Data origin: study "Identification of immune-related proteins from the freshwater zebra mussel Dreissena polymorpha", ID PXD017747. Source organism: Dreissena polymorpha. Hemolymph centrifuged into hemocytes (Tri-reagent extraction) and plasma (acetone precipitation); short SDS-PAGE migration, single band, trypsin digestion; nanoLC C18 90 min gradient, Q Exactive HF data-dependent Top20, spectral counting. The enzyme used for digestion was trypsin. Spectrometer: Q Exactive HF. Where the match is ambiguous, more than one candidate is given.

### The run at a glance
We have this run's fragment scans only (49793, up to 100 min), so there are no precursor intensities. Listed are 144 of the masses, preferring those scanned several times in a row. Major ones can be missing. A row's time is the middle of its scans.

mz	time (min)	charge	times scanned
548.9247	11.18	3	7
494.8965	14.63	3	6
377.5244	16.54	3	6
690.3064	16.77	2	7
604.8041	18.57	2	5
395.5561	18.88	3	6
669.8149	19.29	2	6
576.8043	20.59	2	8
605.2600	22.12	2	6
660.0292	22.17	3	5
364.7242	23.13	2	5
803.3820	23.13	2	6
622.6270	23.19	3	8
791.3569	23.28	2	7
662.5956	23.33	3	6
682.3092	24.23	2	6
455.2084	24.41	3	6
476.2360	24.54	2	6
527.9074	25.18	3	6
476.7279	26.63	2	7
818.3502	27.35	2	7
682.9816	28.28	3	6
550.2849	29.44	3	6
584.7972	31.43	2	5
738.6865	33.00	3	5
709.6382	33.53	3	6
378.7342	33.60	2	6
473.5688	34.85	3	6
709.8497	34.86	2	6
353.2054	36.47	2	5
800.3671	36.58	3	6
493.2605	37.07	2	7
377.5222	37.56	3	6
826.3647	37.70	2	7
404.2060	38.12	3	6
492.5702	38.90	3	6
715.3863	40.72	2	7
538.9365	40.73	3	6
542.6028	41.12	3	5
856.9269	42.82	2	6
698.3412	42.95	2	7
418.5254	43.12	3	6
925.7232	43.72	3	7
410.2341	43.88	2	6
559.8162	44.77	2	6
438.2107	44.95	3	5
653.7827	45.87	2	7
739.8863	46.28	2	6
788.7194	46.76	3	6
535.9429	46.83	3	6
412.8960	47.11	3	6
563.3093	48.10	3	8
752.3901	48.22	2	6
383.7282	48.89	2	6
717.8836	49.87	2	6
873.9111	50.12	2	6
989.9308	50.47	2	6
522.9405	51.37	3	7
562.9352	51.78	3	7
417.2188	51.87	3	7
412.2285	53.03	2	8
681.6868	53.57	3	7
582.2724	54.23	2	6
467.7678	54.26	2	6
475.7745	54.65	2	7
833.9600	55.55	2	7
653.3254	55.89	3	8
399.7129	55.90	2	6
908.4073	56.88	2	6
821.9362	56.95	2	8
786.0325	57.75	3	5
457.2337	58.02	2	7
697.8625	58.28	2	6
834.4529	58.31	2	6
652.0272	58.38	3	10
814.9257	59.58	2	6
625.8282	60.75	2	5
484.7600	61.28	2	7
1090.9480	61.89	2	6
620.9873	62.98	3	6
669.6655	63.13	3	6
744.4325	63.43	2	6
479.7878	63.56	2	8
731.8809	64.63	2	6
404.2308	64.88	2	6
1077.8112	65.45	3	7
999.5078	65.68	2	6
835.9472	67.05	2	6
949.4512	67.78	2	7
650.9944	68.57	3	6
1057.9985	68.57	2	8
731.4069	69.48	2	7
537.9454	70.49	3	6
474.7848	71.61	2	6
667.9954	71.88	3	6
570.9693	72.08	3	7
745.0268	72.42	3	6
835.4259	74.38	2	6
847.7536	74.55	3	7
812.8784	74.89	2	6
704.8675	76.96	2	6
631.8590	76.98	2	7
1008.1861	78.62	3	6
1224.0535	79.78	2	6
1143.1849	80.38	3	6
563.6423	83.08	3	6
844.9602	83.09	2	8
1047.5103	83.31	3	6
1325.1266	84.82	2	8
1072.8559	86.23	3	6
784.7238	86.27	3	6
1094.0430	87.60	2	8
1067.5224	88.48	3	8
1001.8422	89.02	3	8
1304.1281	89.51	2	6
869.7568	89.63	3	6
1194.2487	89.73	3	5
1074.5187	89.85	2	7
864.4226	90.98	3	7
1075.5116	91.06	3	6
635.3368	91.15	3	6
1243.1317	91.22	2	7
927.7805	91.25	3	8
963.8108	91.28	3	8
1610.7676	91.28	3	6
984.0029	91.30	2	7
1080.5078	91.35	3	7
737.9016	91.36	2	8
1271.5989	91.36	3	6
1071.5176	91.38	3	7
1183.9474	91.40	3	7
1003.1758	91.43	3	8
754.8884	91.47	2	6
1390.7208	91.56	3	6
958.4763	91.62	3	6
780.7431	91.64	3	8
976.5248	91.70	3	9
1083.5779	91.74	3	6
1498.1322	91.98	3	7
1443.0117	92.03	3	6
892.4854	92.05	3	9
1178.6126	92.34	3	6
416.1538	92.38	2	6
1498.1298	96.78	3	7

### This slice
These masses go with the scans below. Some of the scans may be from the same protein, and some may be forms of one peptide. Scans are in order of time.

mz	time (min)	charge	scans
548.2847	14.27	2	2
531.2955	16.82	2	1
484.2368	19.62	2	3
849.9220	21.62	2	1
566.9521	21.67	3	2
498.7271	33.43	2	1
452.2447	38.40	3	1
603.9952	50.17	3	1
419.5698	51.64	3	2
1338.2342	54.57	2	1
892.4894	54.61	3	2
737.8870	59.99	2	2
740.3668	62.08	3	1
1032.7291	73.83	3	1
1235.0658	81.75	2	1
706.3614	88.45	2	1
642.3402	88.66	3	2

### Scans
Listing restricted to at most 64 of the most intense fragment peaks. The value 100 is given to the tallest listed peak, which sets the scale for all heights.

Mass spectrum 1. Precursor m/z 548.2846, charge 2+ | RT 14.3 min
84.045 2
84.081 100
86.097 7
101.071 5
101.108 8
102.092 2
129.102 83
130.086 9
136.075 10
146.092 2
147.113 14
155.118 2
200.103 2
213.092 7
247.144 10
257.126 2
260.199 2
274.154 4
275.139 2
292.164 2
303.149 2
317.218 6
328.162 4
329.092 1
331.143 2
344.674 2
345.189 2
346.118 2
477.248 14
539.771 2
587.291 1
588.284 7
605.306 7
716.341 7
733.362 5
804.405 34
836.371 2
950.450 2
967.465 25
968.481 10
Suggested sequence: KYAQQC[+57.0215]GLK
Match confidence: 99%
Source protein: Uncharacterized protein (DPMN_037776, A0A9D4RML7)
Annotation: {"y1 +K": 147.11, "y2 +L": 260.20, "y3 +G": 317.22, "y4 +C[+57.0215]": 477.25, "y5 +Q": 605.31, "y6 +Q": 733.36, "y7 +A": 804.41, "y8 +Y": 967.47, "b2 +KY": 292.16, "b7": 836.37, "y1-H2O": 129.10, "y1-NH3": 130.09, "y5-NH3": 588.28, "y6-NH3": 716.34, "y8-NH3": 950.45, "b2-H2O": 274.15, "b2-NH3": 275.14, "b3-H2O": 345.19, "a1": 101.11, "precursor-NH3++": 539.77, "int AQ": 200.10, "int QQ": 257.13, "int AQQ": 328.16, "int C[+57.0215]GL": 331.14, "int QC[+57.0215]G": 346.12, "immonium Q-NH3": 84.05, "immonium K-NH3": 84.08, "immonium L/I": 86.10, "immonium Q": 101.07, "immonium Y": 136.08}

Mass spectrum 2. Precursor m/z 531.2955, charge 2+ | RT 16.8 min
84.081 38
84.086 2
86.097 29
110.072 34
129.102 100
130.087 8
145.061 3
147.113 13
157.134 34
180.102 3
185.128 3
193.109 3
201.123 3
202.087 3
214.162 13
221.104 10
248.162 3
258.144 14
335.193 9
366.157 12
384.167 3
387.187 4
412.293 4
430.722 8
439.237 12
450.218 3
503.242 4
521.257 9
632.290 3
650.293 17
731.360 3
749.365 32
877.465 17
Suggested sequence: AIKVEADSTK
Match confidence: 99%
Source protein: Peroxiredoxin-5 (DPMN_086553, A0A9D4KR41)
Annotation: {"y1 +K": 147.11, "y2 +T": 248.16, "y3 +S": 335.19, "y4 +D": 450.22, "y5 +A": 521.26, "y6 +E": 650.29, "y7 +V": 749.37, "y8 +K": 877.47, "y8++": 439.24, "b2 +AI": 185.13, "b4 +KV": 412.29, "y1-H2O": 129.10, "y1-NH3": 130.09, "y5-H2O": 503.24, "y6-H2O": 632.29, "y7-H2O": 731.36, "y8-NH3++": 430.72, "a2": 157.13, "immonium K-NH3": 84.08, "immonium L/I": 86.10}

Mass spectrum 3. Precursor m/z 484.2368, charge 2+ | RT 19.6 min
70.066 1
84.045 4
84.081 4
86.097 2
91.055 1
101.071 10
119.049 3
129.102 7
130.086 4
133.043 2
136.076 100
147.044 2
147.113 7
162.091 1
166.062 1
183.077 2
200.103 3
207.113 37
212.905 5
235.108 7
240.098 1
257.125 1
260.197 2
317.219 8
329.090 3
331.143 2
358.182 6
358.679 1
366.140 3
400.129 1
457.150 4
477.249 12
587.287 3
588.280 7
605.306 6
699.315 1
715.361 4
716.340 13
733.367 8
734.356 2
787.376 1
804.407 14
Relative to scan 1, the neutral mass is about 128.10 Da lighter. Shared peaks include that scan's y1, y2, y3, y4, y5, y6 and y7.
Suggested sequence: YAQQC[+57.0215]GLK
Match confidence: 99%
Source protein: Uncharacterized protein (DPMN_037776, A0A9D4RML7)
Annotation: {"y1 +K": 147.11, "y2 +L": 260.20, "y3 +G": 317.22, "y4 +C[+57.0215]": 477.25, "y5 +Q": 605.31, "y6 +Q": 733.37, "y7 +A": 804.41, "b2 +YA": 235.11, "y1-H2O": 129.10, "y1-NH3": 130.09, "y5-NH3": 588.28, "y6-NH3": 716.34, "y7-NH3": 787.38, "a2": 207.11, "int AQ": 200.10, "int QQ": 257.13, "int C[+57.0215]GL": 331.14, "immonium Q-NH3": 84.05, "immonium K-NH3": 84.08, "immonium L/I": 86.10, "immonium Q": 101.07, "immonium C(cam)": 133.04, "immonium Y": 136.08}

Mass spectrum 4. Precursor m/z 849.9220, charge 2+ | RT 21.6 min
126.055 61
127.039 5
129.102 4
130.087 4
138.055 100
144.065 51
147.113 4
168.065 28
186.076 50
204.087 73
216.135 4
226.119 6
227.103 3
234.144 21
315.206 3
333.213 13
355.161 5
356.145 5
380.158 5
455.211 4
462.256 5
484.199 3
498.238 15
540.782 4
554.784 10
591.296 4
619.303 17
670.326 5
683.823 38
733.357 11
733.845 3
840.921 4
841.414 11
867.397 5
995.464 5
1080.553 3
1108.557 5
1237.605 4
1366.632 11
Suggested sequence: SSGQVDRHQIEEVSK
Match confidence: 99%
Source protein: Fibrinogen C-terminal domain-containing protein (DPMN_145830, A0A9D4IXW7)
Annotation: {"y1 +K": 147.11, "y2 +S": 234.14, "y3 +V": 333.21, "y4 +E": 462.26, "y5 +E": 591.30, "b8": 867.40, "b9 +Q": 995.46, "b9++": 498.24, "b10 +I": 1108.56, "b10++": 554.78, "b11 +E": 1237.61, "b11++": 619.30, "b12 +E": 1366.63, "b12++": 683.82, "b13++ +V": 733.36, "y1-H2O": 129.10, "y1-NH3": 130.09, "y2-H2O": 216.14, "y3-H2O": 315.21, "a10": 1080.55, "precursor-H2O++": 840.92, "precursor-NH3++": 841.41}

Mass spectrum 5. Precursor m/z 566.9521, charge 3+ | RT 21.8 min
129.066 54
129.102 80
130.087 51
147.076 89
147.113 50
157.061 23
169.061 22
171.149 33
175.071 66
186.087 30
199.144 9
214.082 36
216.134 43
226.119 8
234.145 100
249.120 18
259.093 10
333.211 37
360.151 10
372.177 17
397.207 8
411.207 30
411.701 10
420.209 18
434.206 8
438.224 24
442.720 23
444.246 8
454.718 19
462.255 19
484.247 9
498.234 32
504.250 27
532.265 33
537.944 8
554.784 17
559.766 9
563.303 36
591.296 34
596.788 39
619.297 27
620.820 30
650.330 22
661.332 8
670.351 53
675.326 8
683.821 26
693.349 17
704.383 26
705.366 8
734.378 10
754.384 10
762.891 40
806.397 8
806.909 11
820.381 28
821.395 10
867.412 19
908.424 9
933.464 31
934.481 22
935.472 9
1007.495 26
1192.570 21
Same neutral mass as scan 4, at another charge and at about the same time. Recurring here: scan 4's b10++, b11++, b12++, y1, y2, y3, y4 and y5.
Suggested sequence: SSGQVDRHQIEEVSK
Match confidence: 99%
Source protein: Fibrinogen C-terminal domain-containing protein (DPMN_145830, A0A9D4IXW7)
Annotation: {"y1 +K": 147.11, "y2 +S": 234.15, "y3 +V": 333.21, "y4 +E": 462.26, "y5 +E": 591.30, "y6 +I": 704.38, "y9++ +RHQ": 563.30, "y10++ +D": 620.82, "y11++ +V": 670.35, "y12++ +Q": 734.38, "y13++ +G": 762.89, "y14++ +S": 806.40, "y14+++": 537.94, "b2 +SS": 175.07, "b4 +GQ": 360.15, "b8": 867.41, "b8++": 434.21, "b9++ +Q": 498.23, "b10++ +I": 554.78, "b11++ +E": 619.30, "b12++ +E": 683.82, "y1-H2O": 129.10, "y1-NH3": 130.09, "y2-H2O": 216.13, "y4-H2O": 444.25, "y13-NH3++": 754.38, "b2-H2O": 157.06, "b3-H2O": 214.08, "a2": 147.08, "int GQ": 186.09, "int EE": 259.09, "int IEE": 372.18}

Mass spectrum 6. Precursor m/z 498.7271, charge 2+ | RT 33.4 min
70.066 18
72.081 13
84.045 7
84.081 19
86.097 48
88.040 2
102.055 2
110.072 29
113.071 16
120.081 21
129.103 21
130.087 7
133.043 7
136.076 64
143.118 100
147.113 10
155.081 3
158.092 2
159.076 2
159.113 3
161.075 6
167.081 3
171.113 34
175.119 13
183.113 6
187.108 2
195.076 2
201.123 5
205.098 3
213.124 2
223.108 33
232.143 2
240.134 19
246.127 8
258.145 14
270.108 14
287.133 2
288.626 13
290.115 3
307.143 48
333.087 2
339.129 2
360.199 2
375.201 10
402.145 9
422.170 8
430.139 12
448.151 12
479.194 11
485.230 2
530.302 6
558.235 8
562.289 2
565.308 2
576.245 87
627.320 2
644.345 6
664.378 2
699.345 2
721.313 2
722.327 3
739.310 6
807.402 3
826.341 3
Suggested sequence: GLSYPGDC[+57.0215]K
Match confidence: 99%
Source protein: Uncharacterized protein (DPMN_037776, A0A9D4RML7)
Annotation: {"y1 +K": 147.11, "y2 +C[+57.0215]": 307.14, "y3 +D": 422.17, "y4 +G": 479.19, "y5 +P": 576.25, "y5++": 288.63, "y6 +Y": 739.31, "y7 +S": 826.34, "b2 +GL": 171.11, "b3 +S": 258.15, "y1-H2O": 129.10, "y1-NH3": 130.09, "y2-NH3": 290.12, "y5-H2O": 558.24, "b3-H2O": 240.13, "a2": 143.12, "int PG": 155.08, "int LS-H2O": 183.11, "int LS": 201.12, "int PGD": 270.11, "int GDC[+57.0215]": 333.09, "int PGDC[+57.0215]": 430.14, "immonium P": 70.07, "immonium K-NH3": 84.08, "immonium L/I": 86.10, "immonium D": 88.04, "immonium C(cam)": 133.04, "immonium Y": 136.08}

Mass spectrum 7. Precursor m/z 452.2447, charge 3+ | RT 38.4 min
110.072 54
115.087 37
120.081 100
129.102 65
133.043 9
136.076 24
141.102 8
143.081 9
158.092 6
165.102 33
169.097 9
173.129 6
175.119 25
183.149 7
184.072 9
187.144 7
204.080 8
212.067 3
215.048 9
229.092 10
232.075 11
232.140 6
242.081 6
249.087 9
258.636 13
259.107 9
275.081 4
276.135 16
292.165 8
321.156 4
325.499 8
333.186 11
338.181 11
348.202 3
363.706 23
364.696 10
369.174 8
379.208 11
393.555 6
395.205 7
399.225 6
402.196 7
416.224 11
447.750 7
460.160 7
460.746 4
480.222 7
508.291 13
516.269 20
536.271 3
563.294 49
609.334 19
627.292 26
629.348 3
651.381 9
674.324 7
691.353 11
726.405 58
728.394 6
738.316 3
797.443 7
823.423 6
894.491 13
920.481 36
Suggested sequence: not identified
A peptide near this m/z would explain some peaks: AC[+57.0215]NNPAPLHFGR, charge 3, m/z 451.89; its peaks: y1 175.12, b2 232.08, y2 232.14, y3 379.21, b4 460.16, y4 516.27, y5 629.35, y6 726.41, y7 797.44, y8 894.49

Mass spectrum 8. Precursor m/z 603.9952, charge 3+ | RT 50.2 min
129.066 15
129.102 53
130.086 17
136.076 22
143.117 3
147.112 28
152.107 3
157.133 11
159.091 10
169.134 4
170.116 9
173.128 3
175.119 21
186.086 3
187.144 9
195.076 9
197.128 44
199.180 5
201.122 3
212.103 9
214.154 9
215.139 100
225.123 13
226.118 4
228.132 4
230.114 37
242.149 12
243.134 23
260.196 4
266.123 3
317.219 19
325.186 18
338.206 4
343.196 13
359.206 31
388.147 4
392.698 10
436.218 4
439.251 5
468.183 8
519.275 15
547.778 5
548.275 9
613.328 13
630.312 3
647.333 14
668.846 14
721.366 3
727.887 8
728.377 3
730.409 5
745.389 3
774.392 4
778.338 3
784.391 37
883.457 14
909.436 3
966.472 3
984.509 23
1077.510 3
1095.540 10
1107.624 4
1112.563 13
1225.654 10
Suggested sequence: EILTQIQTVHQSDGIK
Match confidence: 99%
Source protein: Translin (DPMN_176342, A0A9D4EB35)
Annotation: {"y1 +K": 147.11, "y2 +I": 260.20, "y3 +G": 317.22, "y5 +SD": 519.28, "y6 +Q": 647.33, "y7 +H": 784.39, "y7++": 392.70, "y8 +V": 883.46, "y9 +T": 984.51, "y10 +Q": 1112.56, "y11 +I": 1225.65, "y11++": 613.33, "y13++ +TQ": 727.89, "b2 +EI": 243.13, "y1-H2O": 129.10, "y1-NH3": 130.09, "y6-NH3": 630.31, "y10-NH3": 1095.54, "y10-H2O++": 547.78, "y10-NH3++": 548.28, "y12-NH3++": 668.85, "b2-H2O": 225.12, "b3-H2O": 338.21, "b4-H2O": 439.25, "a2": 215.14, "int TV-CO": 173.13, "int TV": 201.12, "int TQ-H2O": 212.10, "int QI-CO": 214.15, "int TQ": 230.11, "int QI": 242.15, "int HQ": 266.12, "int LTQ-H2O": 325.19, "int LTQ": 343.20, "int QSDG": 388.15, "int HQSD": 468.18}

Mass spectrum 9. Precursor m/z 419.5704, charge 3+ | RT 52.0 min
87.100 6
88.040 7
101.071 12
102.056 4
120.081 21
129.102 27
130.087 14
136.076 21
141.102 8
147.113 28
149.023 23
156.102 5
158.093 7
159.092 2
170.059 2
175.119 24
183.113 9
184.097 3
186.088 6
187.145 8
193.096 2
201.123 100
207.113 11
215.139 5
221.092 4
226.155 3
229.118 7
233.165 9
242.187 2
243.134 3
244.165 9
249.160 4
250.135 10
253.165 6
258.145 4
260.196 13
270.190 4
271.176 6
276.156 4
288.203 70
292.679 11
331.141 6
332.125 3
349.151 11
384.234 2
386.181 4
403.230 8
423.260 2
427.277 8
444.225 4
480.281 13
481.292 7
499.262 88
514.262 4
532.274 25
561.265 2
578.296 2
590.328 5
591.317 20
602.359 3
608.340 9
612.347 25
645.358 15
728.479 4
Suggested sequence: IRNDIIEDLR
Match confidence: 85%
Competing matches: IRNDLIEDLR [15%]
The sequence fits with Ile and with Leu.
Source protein: Fibrinogen C-terminal domain-containing protein (DPMN_145830, A0A9D4IXW7)
Annotation (top candidate): {"y1 +R": 175.12, "y2 +L": 288.20, "y3 +D": 403.23, "y4 +E": 532.27, "y5 +I": 645.36, "b2 +IR": 270.19, "b3 +N": 384.23, "b4 +D": 499.26, "b4++": 250.14, "b5 +I": 612.35, "y1-NH3": 158.09, "y2-NH3": 271.18, "y4-H2O": 514.26, "b2-NH3": 253.17, "int RND": 386.18, "immonium D": 88.04, "immonium E": 102.06}

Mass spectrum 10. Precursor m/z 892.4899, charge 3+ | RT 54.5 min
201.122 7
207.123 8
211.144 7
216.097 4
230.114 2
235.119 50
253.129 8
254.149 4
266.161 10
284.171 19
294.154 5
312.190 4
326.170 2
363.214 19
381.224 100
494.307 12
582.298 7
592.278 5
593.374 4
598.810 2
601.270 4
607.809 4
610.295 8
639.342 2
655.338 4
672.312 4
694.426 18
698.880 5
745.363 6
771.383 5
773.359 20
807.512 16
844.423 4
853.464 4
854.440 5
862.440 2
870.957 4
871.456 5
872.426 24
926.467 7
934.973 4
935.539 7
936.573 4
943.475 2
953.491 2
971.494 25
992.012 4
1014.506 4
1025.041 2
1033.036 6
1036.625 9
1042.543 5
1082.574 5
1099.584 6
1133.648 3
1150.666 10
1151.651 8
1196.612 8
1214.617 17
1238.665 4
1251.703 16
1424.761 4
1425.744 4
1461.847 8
Suggested sequence: VTAGGSHYVVKDPLTNTQITVIPHK
Match confidence: 99%
Source protein: Uncharacterized protein (DPMN_037776, A0A9D4RML7)
Annotation: {"y2 +HK": 284.17, "y3 +P": 381.22, "y4 +I": 494.31, "y5 +V": 593.37, "y6 +T": 694.43, "y7 +I": 807.51, "y9 +TQ": 1036.63, "y10 +N": 1150.67, "y11 +T": 1251.70, "y13 +PL": 1461.85, "b2 +VT": 201.12, "b7": 610.30, "b8 +Y": 773.36, "b9 +V": 872.43, "b10 +V": 971.49, "b11 +K": 1099.58, "b12 +D": 1214.62, "b12++": 607.81, "b14 +PL": 1424.76, "b17++ +TNT": 870.96, "b18++ +Q": 934.97, "y2-H2O": 266.16, "y3-H2O": 363.21, "y10-NH3": 1133.65, "b3-H2O": 254.15, "b7-H2O": 592.28, "b10-H2O": 953.49, "b11-NH3": 1082.57, "b12-H2O": 1196.61, "b12-H2O++": 598.81, "b17-NH3++": 862.44, "b18-NH3++": 926.47, "b20-H2O++": 1033.04, "a7": 582.30, "a8": 745.36, "int PH-CO": 207.12, "int PL": 211.14, "int TN": 216.10, "int TQ": 230.11, "int PH": 235.12, "int PLT": 312.19, "int DPL": 326.17, "int PLTNTQ": 655.34, "b17++ iso1": 871.46}

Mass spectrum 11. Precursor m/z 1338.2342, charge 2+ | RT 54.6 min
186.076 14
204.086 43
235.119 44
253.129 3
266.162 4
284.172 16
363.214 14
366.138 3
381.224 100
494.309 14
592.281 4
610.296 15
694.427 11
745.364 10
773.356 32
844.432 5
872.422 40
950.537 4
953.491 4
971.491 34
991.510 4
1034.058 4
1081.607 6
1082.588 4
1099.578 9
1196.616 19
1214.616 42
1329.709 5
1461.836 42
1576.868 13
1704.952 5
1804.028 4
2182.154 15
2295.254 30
The same neutral mass as scan 10, in a different charge state and at about the same time. Shared peaks include scan 10's b10, b11, b12, y2, y3, y4, y6 and y13.
Suggested sequence: VTAGGSHYVVKDPLTNTQITVIPHK
Match confidence: 90%
Source protein: Uncharacterized protein (DPMN_037776, A0A9D4RML7)
Annotation: {"y2 +HK": 284.17, "y3 +P": 381.22, "y4 +I": 494.31, "y6 +TV": 694.43, "y13": 1461.84, "y14 +D": 1576.87, "y15 +K": 1704.95, "y16 +V": 1804.03, "b7": 610.30, "b8 +Y": 773.36, "b9 +V": 872.42, "b10 +V": 971.49, "b11 +K": 1099.58, "b12 +D": 1214.62, "b19++": 991.51, "b21 +TV": 2182.15, "b22 +I": 2295.25, "y2-H2O": 266.16, "y3-H2O": 363.21, "b7-H2O": 592.28, "b10-H2O": 953.49, "b12-H2O": 1196.62, "b21-H2O++": 1082.59, "a8": 745.36, "a9": 844.43, "precursor-NH3++": 1329.71, "int PH": 235.12}

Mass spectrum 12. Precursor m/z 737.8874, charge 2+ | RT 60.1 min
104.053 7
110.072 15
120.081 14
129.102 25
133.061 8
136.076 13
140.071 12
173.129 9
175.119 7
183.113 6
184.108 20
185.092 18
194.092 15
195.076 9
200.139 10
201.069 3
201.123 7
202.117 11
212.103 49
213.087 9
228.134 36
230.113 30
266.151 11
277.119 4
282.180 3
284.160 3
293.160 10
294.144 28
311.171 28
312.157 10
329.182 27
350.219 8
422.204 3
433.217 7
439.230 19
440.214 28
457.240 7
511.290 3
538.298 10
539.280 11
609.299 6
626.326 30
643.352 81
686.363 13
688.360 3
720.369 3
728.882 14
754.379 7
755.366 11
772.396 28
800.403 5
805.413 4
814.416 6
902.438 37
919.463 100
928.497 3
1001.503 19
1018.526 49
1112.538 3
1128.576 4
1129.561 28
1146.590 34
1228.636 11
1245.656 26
Suggested sequence: QTVQVFEPLRGSN
Match confidence: 75%
Competing matches: other [25%]
Annotation: {"y1 +N": 133.06, "y4 +RGS": 433.22, "y6 +PL": 643.35, "y7 +E": 772.40, "y8 +F": 919.46, "y9 +V": 1018.53, "y10 +Q": 1146.59, "y11 +V": 1245.66, "b2 +QT": 230.11, "b3 +V": 329.18, "b4 +Q": 457.24, "y6-NH3": 626.33, "y7-H2O": 754.38, "y7-NH3": 755.37, "y8-NH3": 902.44, "y9-NH3": 1001.50, "y10-H2O": 1128.58, "y10-NH3": 1129.56, "y11-NH3": 1228.64, "b2-H2O": 212.10, "b2-NH3": 213.09, "b3-H2O": 311.17, "b3-NH3": 312.16, "b4-H2O": 439.23, "b4-NH3": 440.21, "b5-H2O": 538.30, "b5-NH3": 539.28, "b7-H2O": 814.42, "a2": 202.12, "precursor-H2O++": 728.88, "int TV-CO": 173.13, "int TV-H2O": 183.11, "int VQ-CO": 200.14, "int TV": 201.12, "int VQ": 228.13, "int FE": 277.12, "immonium F": 120.08}

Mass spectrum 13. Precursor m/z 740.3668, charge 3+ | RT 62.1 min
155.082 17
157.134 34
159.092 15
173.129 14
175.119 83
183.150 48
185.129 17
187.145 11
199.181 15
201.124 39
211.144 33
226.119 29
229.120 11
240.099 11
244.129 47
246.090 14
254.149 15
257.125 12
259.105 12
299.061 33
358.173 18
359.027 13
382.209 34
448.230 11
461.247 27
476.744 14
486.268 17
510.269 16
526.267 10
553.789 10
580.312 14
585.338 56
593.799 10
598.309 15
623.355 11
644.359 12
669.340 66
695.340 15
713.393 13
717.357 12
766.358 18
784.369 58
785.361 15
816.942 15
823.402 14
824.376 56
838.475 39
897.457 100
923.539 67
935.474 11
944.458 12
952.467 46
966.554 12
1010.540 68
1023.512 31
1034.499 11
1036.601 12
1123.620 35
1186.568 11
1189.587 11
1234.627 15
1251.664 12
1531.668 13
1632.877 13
Suggested sequence: IAFDKLSEEYAKEDEIYR
Match confidence: 99%
Source protein: ubiquitinyl hydrolase 1 (DPMN_071732, A0A9D4BW01)
Annotation: {"y1 +R": 175.12, "y4 +EIY": 580.31, "y5 +D": 695.34, "y6 +E": 824.38, "y7 +K": 952.47, "y7++": 476.74, "y8 +A": 1023.51, "y9 +Y": 1186.57, "y9++": 593.80, "y12 +SEE": 1531.67, "y12++": 766.36, "y15++ +DKL": 944.46, "b2 +IA": 185.13, "a2": 157.13}

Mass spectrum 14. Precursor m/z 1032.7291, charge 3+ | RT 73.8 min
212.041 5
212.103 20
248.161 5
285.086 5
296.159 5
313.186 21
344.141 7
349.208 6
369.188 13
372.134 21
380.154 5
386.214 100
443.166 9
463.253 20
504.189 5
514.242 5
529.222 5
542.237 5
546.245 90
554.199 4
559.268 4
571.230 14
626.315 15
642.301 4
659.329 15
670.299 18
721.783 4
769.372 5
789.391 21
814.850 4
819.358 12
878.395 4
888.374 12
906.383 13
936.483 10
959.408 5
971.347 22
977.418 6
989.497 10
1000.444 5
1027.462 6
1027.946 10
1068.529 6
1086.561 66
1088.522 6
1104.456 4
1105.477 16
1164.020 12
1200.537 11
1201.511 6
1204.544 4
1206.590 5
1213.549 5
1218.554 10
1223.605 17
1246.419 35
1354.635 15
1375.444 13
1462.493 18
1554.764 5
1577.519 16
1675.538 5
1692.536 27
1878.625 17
Suggested sequence: none found

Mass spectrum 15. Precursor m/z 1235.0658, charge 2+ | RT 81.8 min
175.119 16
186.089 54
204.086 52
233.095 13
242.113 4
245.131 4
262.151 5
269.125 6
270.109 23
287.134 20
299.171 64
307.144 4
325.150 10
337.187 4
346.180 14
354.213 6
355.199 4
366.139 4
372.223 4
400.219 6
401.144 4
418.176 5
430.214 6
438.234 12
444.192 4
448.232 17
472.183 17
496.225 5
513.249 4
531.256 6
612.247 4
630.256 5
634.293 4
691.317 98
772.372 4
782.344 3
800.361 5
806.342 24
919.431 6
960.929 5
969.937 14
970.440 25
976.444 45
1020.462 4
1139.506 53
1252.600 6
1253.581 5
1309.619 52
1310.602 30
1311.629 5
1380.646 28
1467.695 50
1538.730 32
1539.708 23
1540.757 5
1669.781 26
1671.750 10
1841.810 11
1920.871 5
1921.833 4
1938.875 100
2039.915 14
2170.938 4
Suggested sequence: GQLMTPGDMASAGIYGLDGGEWSR
Match confidence: 99%
Source protein: Profilin (DPMN_127941, A0A9D4H676)
Annotation: {"y1 +R": 175.12, "y2 +S": 262.15, "y3 +W": 448.23, "y5 +GE": 634.29, "y6 +G": 691.32, "y7 +D": 806.34, "y8 +L": 919.43, "y9 +G": 976.44, "y10 +Y": 1139.51, "y11 +I": 1252.60, "y12 +G": 1309.62, "y13 +A": 1380.65, "y14 +S": 1467.70, "y15 +A": 1538.73, "y16 +M": 1669.78, "y18 +GD": 1841.81, "y19 +P": 1938.88, "y19++": 969.94, "y20 +T": 2039.92, "y20++": 1020.46, "y21 +M": 2170.94, "b2 +GQ": 186.09, "b3 +L": 299.17, "b4 +M": 430.21, "b5 +T": 531.26, "b8 +PGD": 800.36, "y19-H2O": 1920.87, "y19-NH3": 1921.83, "y19-H2O++": 960.93, "b5-H2O": 513.25, "b8-H2O": 782.34, "a8": 772.37, "int MT": 233.10, "int LM": 245.13, "int PGD": 270.11, "int ASAG": 287.13, "int LMT": 346.18, "int PGDMA": 472.18, "y19++ iso1": 970.44}

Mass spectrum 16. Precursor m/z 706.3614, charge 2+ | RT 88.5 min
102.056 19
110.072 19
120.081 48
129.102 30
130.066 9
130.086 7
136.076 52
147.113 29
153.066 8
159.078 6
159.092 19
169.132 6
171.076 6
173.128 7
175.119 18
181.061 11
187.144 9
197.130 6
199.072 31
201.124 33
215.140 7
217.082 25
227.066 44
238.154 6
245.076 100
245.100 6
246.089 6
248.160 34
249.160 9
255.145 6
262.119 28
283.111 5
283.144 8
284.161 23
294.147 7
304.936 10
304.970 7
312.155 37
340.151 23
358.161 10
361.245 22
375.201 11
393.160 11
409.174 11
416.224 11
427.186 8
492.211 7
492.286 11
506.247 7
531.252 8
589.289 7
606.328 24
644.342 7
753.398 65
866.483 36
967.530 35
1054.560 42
Suggested sequence: EDISTLFNMLTK
Match confidence: 99%
Source protein: Fibrinogen C-terminal domain-containing protein (DPMN_145830, A0A9D4IXW7)
Annotation: {"y1 +K": 147.11, "y2 +T": 248.16, "y3 +L": 361.25, "y4 +M": 492.29, "y5 +N": 606.33, "y6 +F": 753.40, "y7 +L": 866.48, "y8 +T": 967.53, "y9 +S": 1054.56, "b2 +ED": 245.08, "b3 +I": 358.16, "y1-H2O": 129.10, "y1-NH3": 130.09, "b2-H2O": 227.07, "b3-H2O": 340.15, "b4-H2O": 427.19, "a1": 102.06, "a2": 217.08, "int IS-CO": 173.13, "int TL-CO": 187.14, "int TL-H2O": 197.13, "int IS": 201.12, "int TL": 215.14, "int NM": 246.09, "int FN": 262.12, "int LFN": 375.20, "int FNM": 393.16, "int LFNM": 506.25, "immonium F": 120.08}

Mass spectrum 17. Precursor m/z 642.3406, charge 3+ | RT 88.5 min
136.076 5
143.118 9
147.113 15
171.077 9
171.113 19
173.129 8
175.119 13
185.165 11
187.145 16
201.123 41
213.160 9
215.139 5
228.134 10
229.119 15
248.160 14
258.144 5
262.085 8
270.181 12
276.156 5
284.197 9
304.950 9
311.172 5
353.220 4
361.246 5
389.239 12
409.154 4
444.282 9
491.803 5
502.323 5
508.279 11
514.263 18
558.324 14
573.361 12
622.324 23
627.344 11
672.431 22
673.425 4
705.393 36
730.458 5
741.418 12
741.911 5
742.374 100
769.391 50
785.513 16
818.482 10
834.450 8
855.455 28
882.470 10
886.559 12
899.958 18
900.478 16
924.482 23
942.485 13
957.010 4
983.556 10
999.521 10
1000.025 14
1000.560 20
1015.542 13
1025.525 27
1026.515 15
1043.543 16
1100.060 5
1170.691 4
Compared with scan 16, this peptide measures about 513.29 Da heavier. Recurring here: that scan's y1, y2 and y3.
Suggested sequence: DLIREDISTLFNM[+15.9949]LTK
Match confidence: 99%
Source protein: Fibrinogen C-terminal domain-containing protein (DPMN_145830, A0A9D4IXW7)
Annotation: {"y1 +K": 147.11, "y2 +T": 248.16, "y3 +L": 361.25, "y4 +M[+15.9949]": 508.28, "y5 +N": 622.32, "y6 +F": 769.39, "y7 +L": 882.47, "b2 +DL": 229.12, "b5 +IRE": 627.34, "b6 +D": 742.37, "b7 +I": 855.46, "b8 +S": 942.49, "b9 +T": 1043.54, "y4-CH4SO": 444.28, "y5-CH4SO": 558.32, "y6-CH4SO": 705.39, "y7-CH4SO": 818.48, "b8-H2O": 924.48, "b9-H2O": 1025.53, "b9-NH3": 1026.52, "a2": 201.12, "a9": 1015.54, "int TL-CO": 187.15, "int TL": 215.14, "int NM[+15.9949]": 262.09, "int FNM[+15.9949]": 409.15, "int IRED": 514.26}
Probably mixed in: LGLNTLVALLEK, charge 2, m/z 642.40; its peaks: b2 171.11, y2 276.16, b3 284.20, y3 389.24, y4 502.32, y5 573.36, y6 672.43, y7 785.51, y8 886.56

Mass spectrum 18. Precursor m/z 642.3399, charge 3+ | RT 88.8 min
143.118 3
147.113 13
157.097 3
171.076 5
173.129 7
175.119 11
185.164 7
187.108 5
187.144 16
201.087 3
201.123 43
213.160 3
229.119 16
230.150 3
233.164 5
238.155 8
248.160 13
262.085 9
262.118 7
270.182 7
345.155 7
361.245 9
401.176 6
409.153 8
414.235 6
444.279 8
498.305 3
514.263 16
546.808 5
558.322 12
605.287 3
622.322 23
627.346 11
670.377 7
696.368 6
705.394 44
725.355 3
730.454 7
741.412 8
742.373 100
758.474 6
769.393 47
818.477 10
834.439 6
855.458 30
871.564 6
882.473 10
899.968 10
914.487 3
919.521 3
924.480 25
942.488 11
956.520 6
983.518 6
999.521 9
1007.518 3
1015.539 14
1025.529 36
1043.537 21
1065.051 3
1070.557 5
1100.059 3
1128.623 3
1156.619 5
The same precursor as scan 17 and at about the same time. Shared peaks include scan 17's b8, b9, y1, y2, y3, y5, y6 and y7.
Suggested sequence: DLIREDISTLFNM[+15.9949]LTK
Match confidence: 99%
Source protein: Fibrinogen C-terminal domain-containing protein (DPMN_145830, A0A9D4IXW7)
Annotation: {"y1 +K": 147.11, "y2 +T": 248.16, "y3 +L": 361.25, "y5 +NM[+15.9949]": 622.32, "y6 +F": 769.39, "y7 +L": 882.47, "y8 +T": 983.52, "y9 +S": 1070.56, "b2 +DL": 229.12, "b4 +IR": 498.31, "b5 +E": 627.35, "b6 +D": 742.37, "b7 +I": 855.46, "b8 +S": 942.49, "b9 +T": 1043.54, "b10 +L": 1156.62, "y2-H2O": 230.15, "y4-CH4SO": 444.28, "y5-CH4SO": 558.32, "y6-CH4SO": 705.39, "y7-CH4SO": 818.48, "y8-CH4SO": 919.52, "b8-H2O": 924.48, "b9-H2O": 1025.53, "a2": 201.12, "a9": 1015.54, "a10": 1128.62, "int NM[+15.9949]": 262.09, "int FN": 262.12, "int RED": 401.18, "int FNM[+15.9949]": 409.15, "int IRED": 514.26}

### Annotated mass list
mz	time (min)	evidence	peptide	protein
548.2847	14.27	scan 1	KYAQQC[+57.0215]GLK	Uncharacterized protein (A0A9D4RML7)
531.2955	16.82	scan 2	AIKVEADSTK	Peroxiredoxin-5 (A0A9D4KR41)
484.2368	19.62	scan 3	YAQQC[+57.0215]GLK	Uncharacterized protein (A0A9D4RML7)
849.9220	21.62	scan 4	SSGQVDRHQIEEVSK	Fibrinogen C-terminal domain-containing protein (A0A9D4IXW7)
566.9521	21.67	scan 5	SSGQVDRHQIEEVSK	Fibrinogen C-terminal domain-containing protein (A0A9D4IXW7)
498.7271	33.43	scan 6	GLSYPGDC[+57.0215]K	Uncharacterized protein (A0A9D4RML7)
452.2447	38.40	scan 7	unlabelled	-
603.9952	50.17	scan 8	EILTQIQTVHQSDGIK	Translin (A0A9D4EB35)
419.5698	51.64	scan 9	IRNDIIEDLR	Fibrinogen C-terminal domain-containing protein (A0A9D4IXW7)
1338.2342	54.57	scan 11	VTAGGSHYVVKDPLTNTQITVIPHK	Uncharacterized protein (A0A9D4RML7)
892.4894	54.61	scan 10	VTAGGSHYVVKDPLTNTQITVIPHK	Uncharacterized protein (A0A9D4RML7)
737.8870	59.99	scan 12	QTVQVFEPLRGSN (uncertain)	-
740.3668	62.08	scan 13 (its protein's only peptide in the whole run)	IAFDKLSEEYAKEDEIYR	ubiquitinyl hydrolase 1 (A0A9D4BW01) (rests on one peptide)
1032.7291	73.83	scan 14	unlabelled	-
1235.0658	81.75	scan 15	GQLMTPGDMASAGIYGLDGGEWSR	Profilin (A0A9D4H676)
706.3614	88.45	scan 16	EDISTLFNMLTK	Fibrinogen C-terminal domain-containing protein (A0A9D4IXW7)
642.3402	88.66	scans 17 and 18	DLIREDISTLFNM[+15.9949]LTK	Fibrinogen C-terminal domain-containing protein (A0A9D4IXW7)

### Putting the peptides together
- Scans 1, 3, 6, 10 and 11: 4 peptides of Uncharacterized protein (DPMN_037776, A0A9D4RML7). These scans cover residues 49-57 and 63-96 of its 163 residues.
- Scans 4, 5, 9, 16, 17 and 18: 4 peptides of Fibrinogen C-terminal domain-containing protein (DPMN_145830, A0A9D4IXW7). These scans cover residues 15-24 and 43-73 of its 485 residues.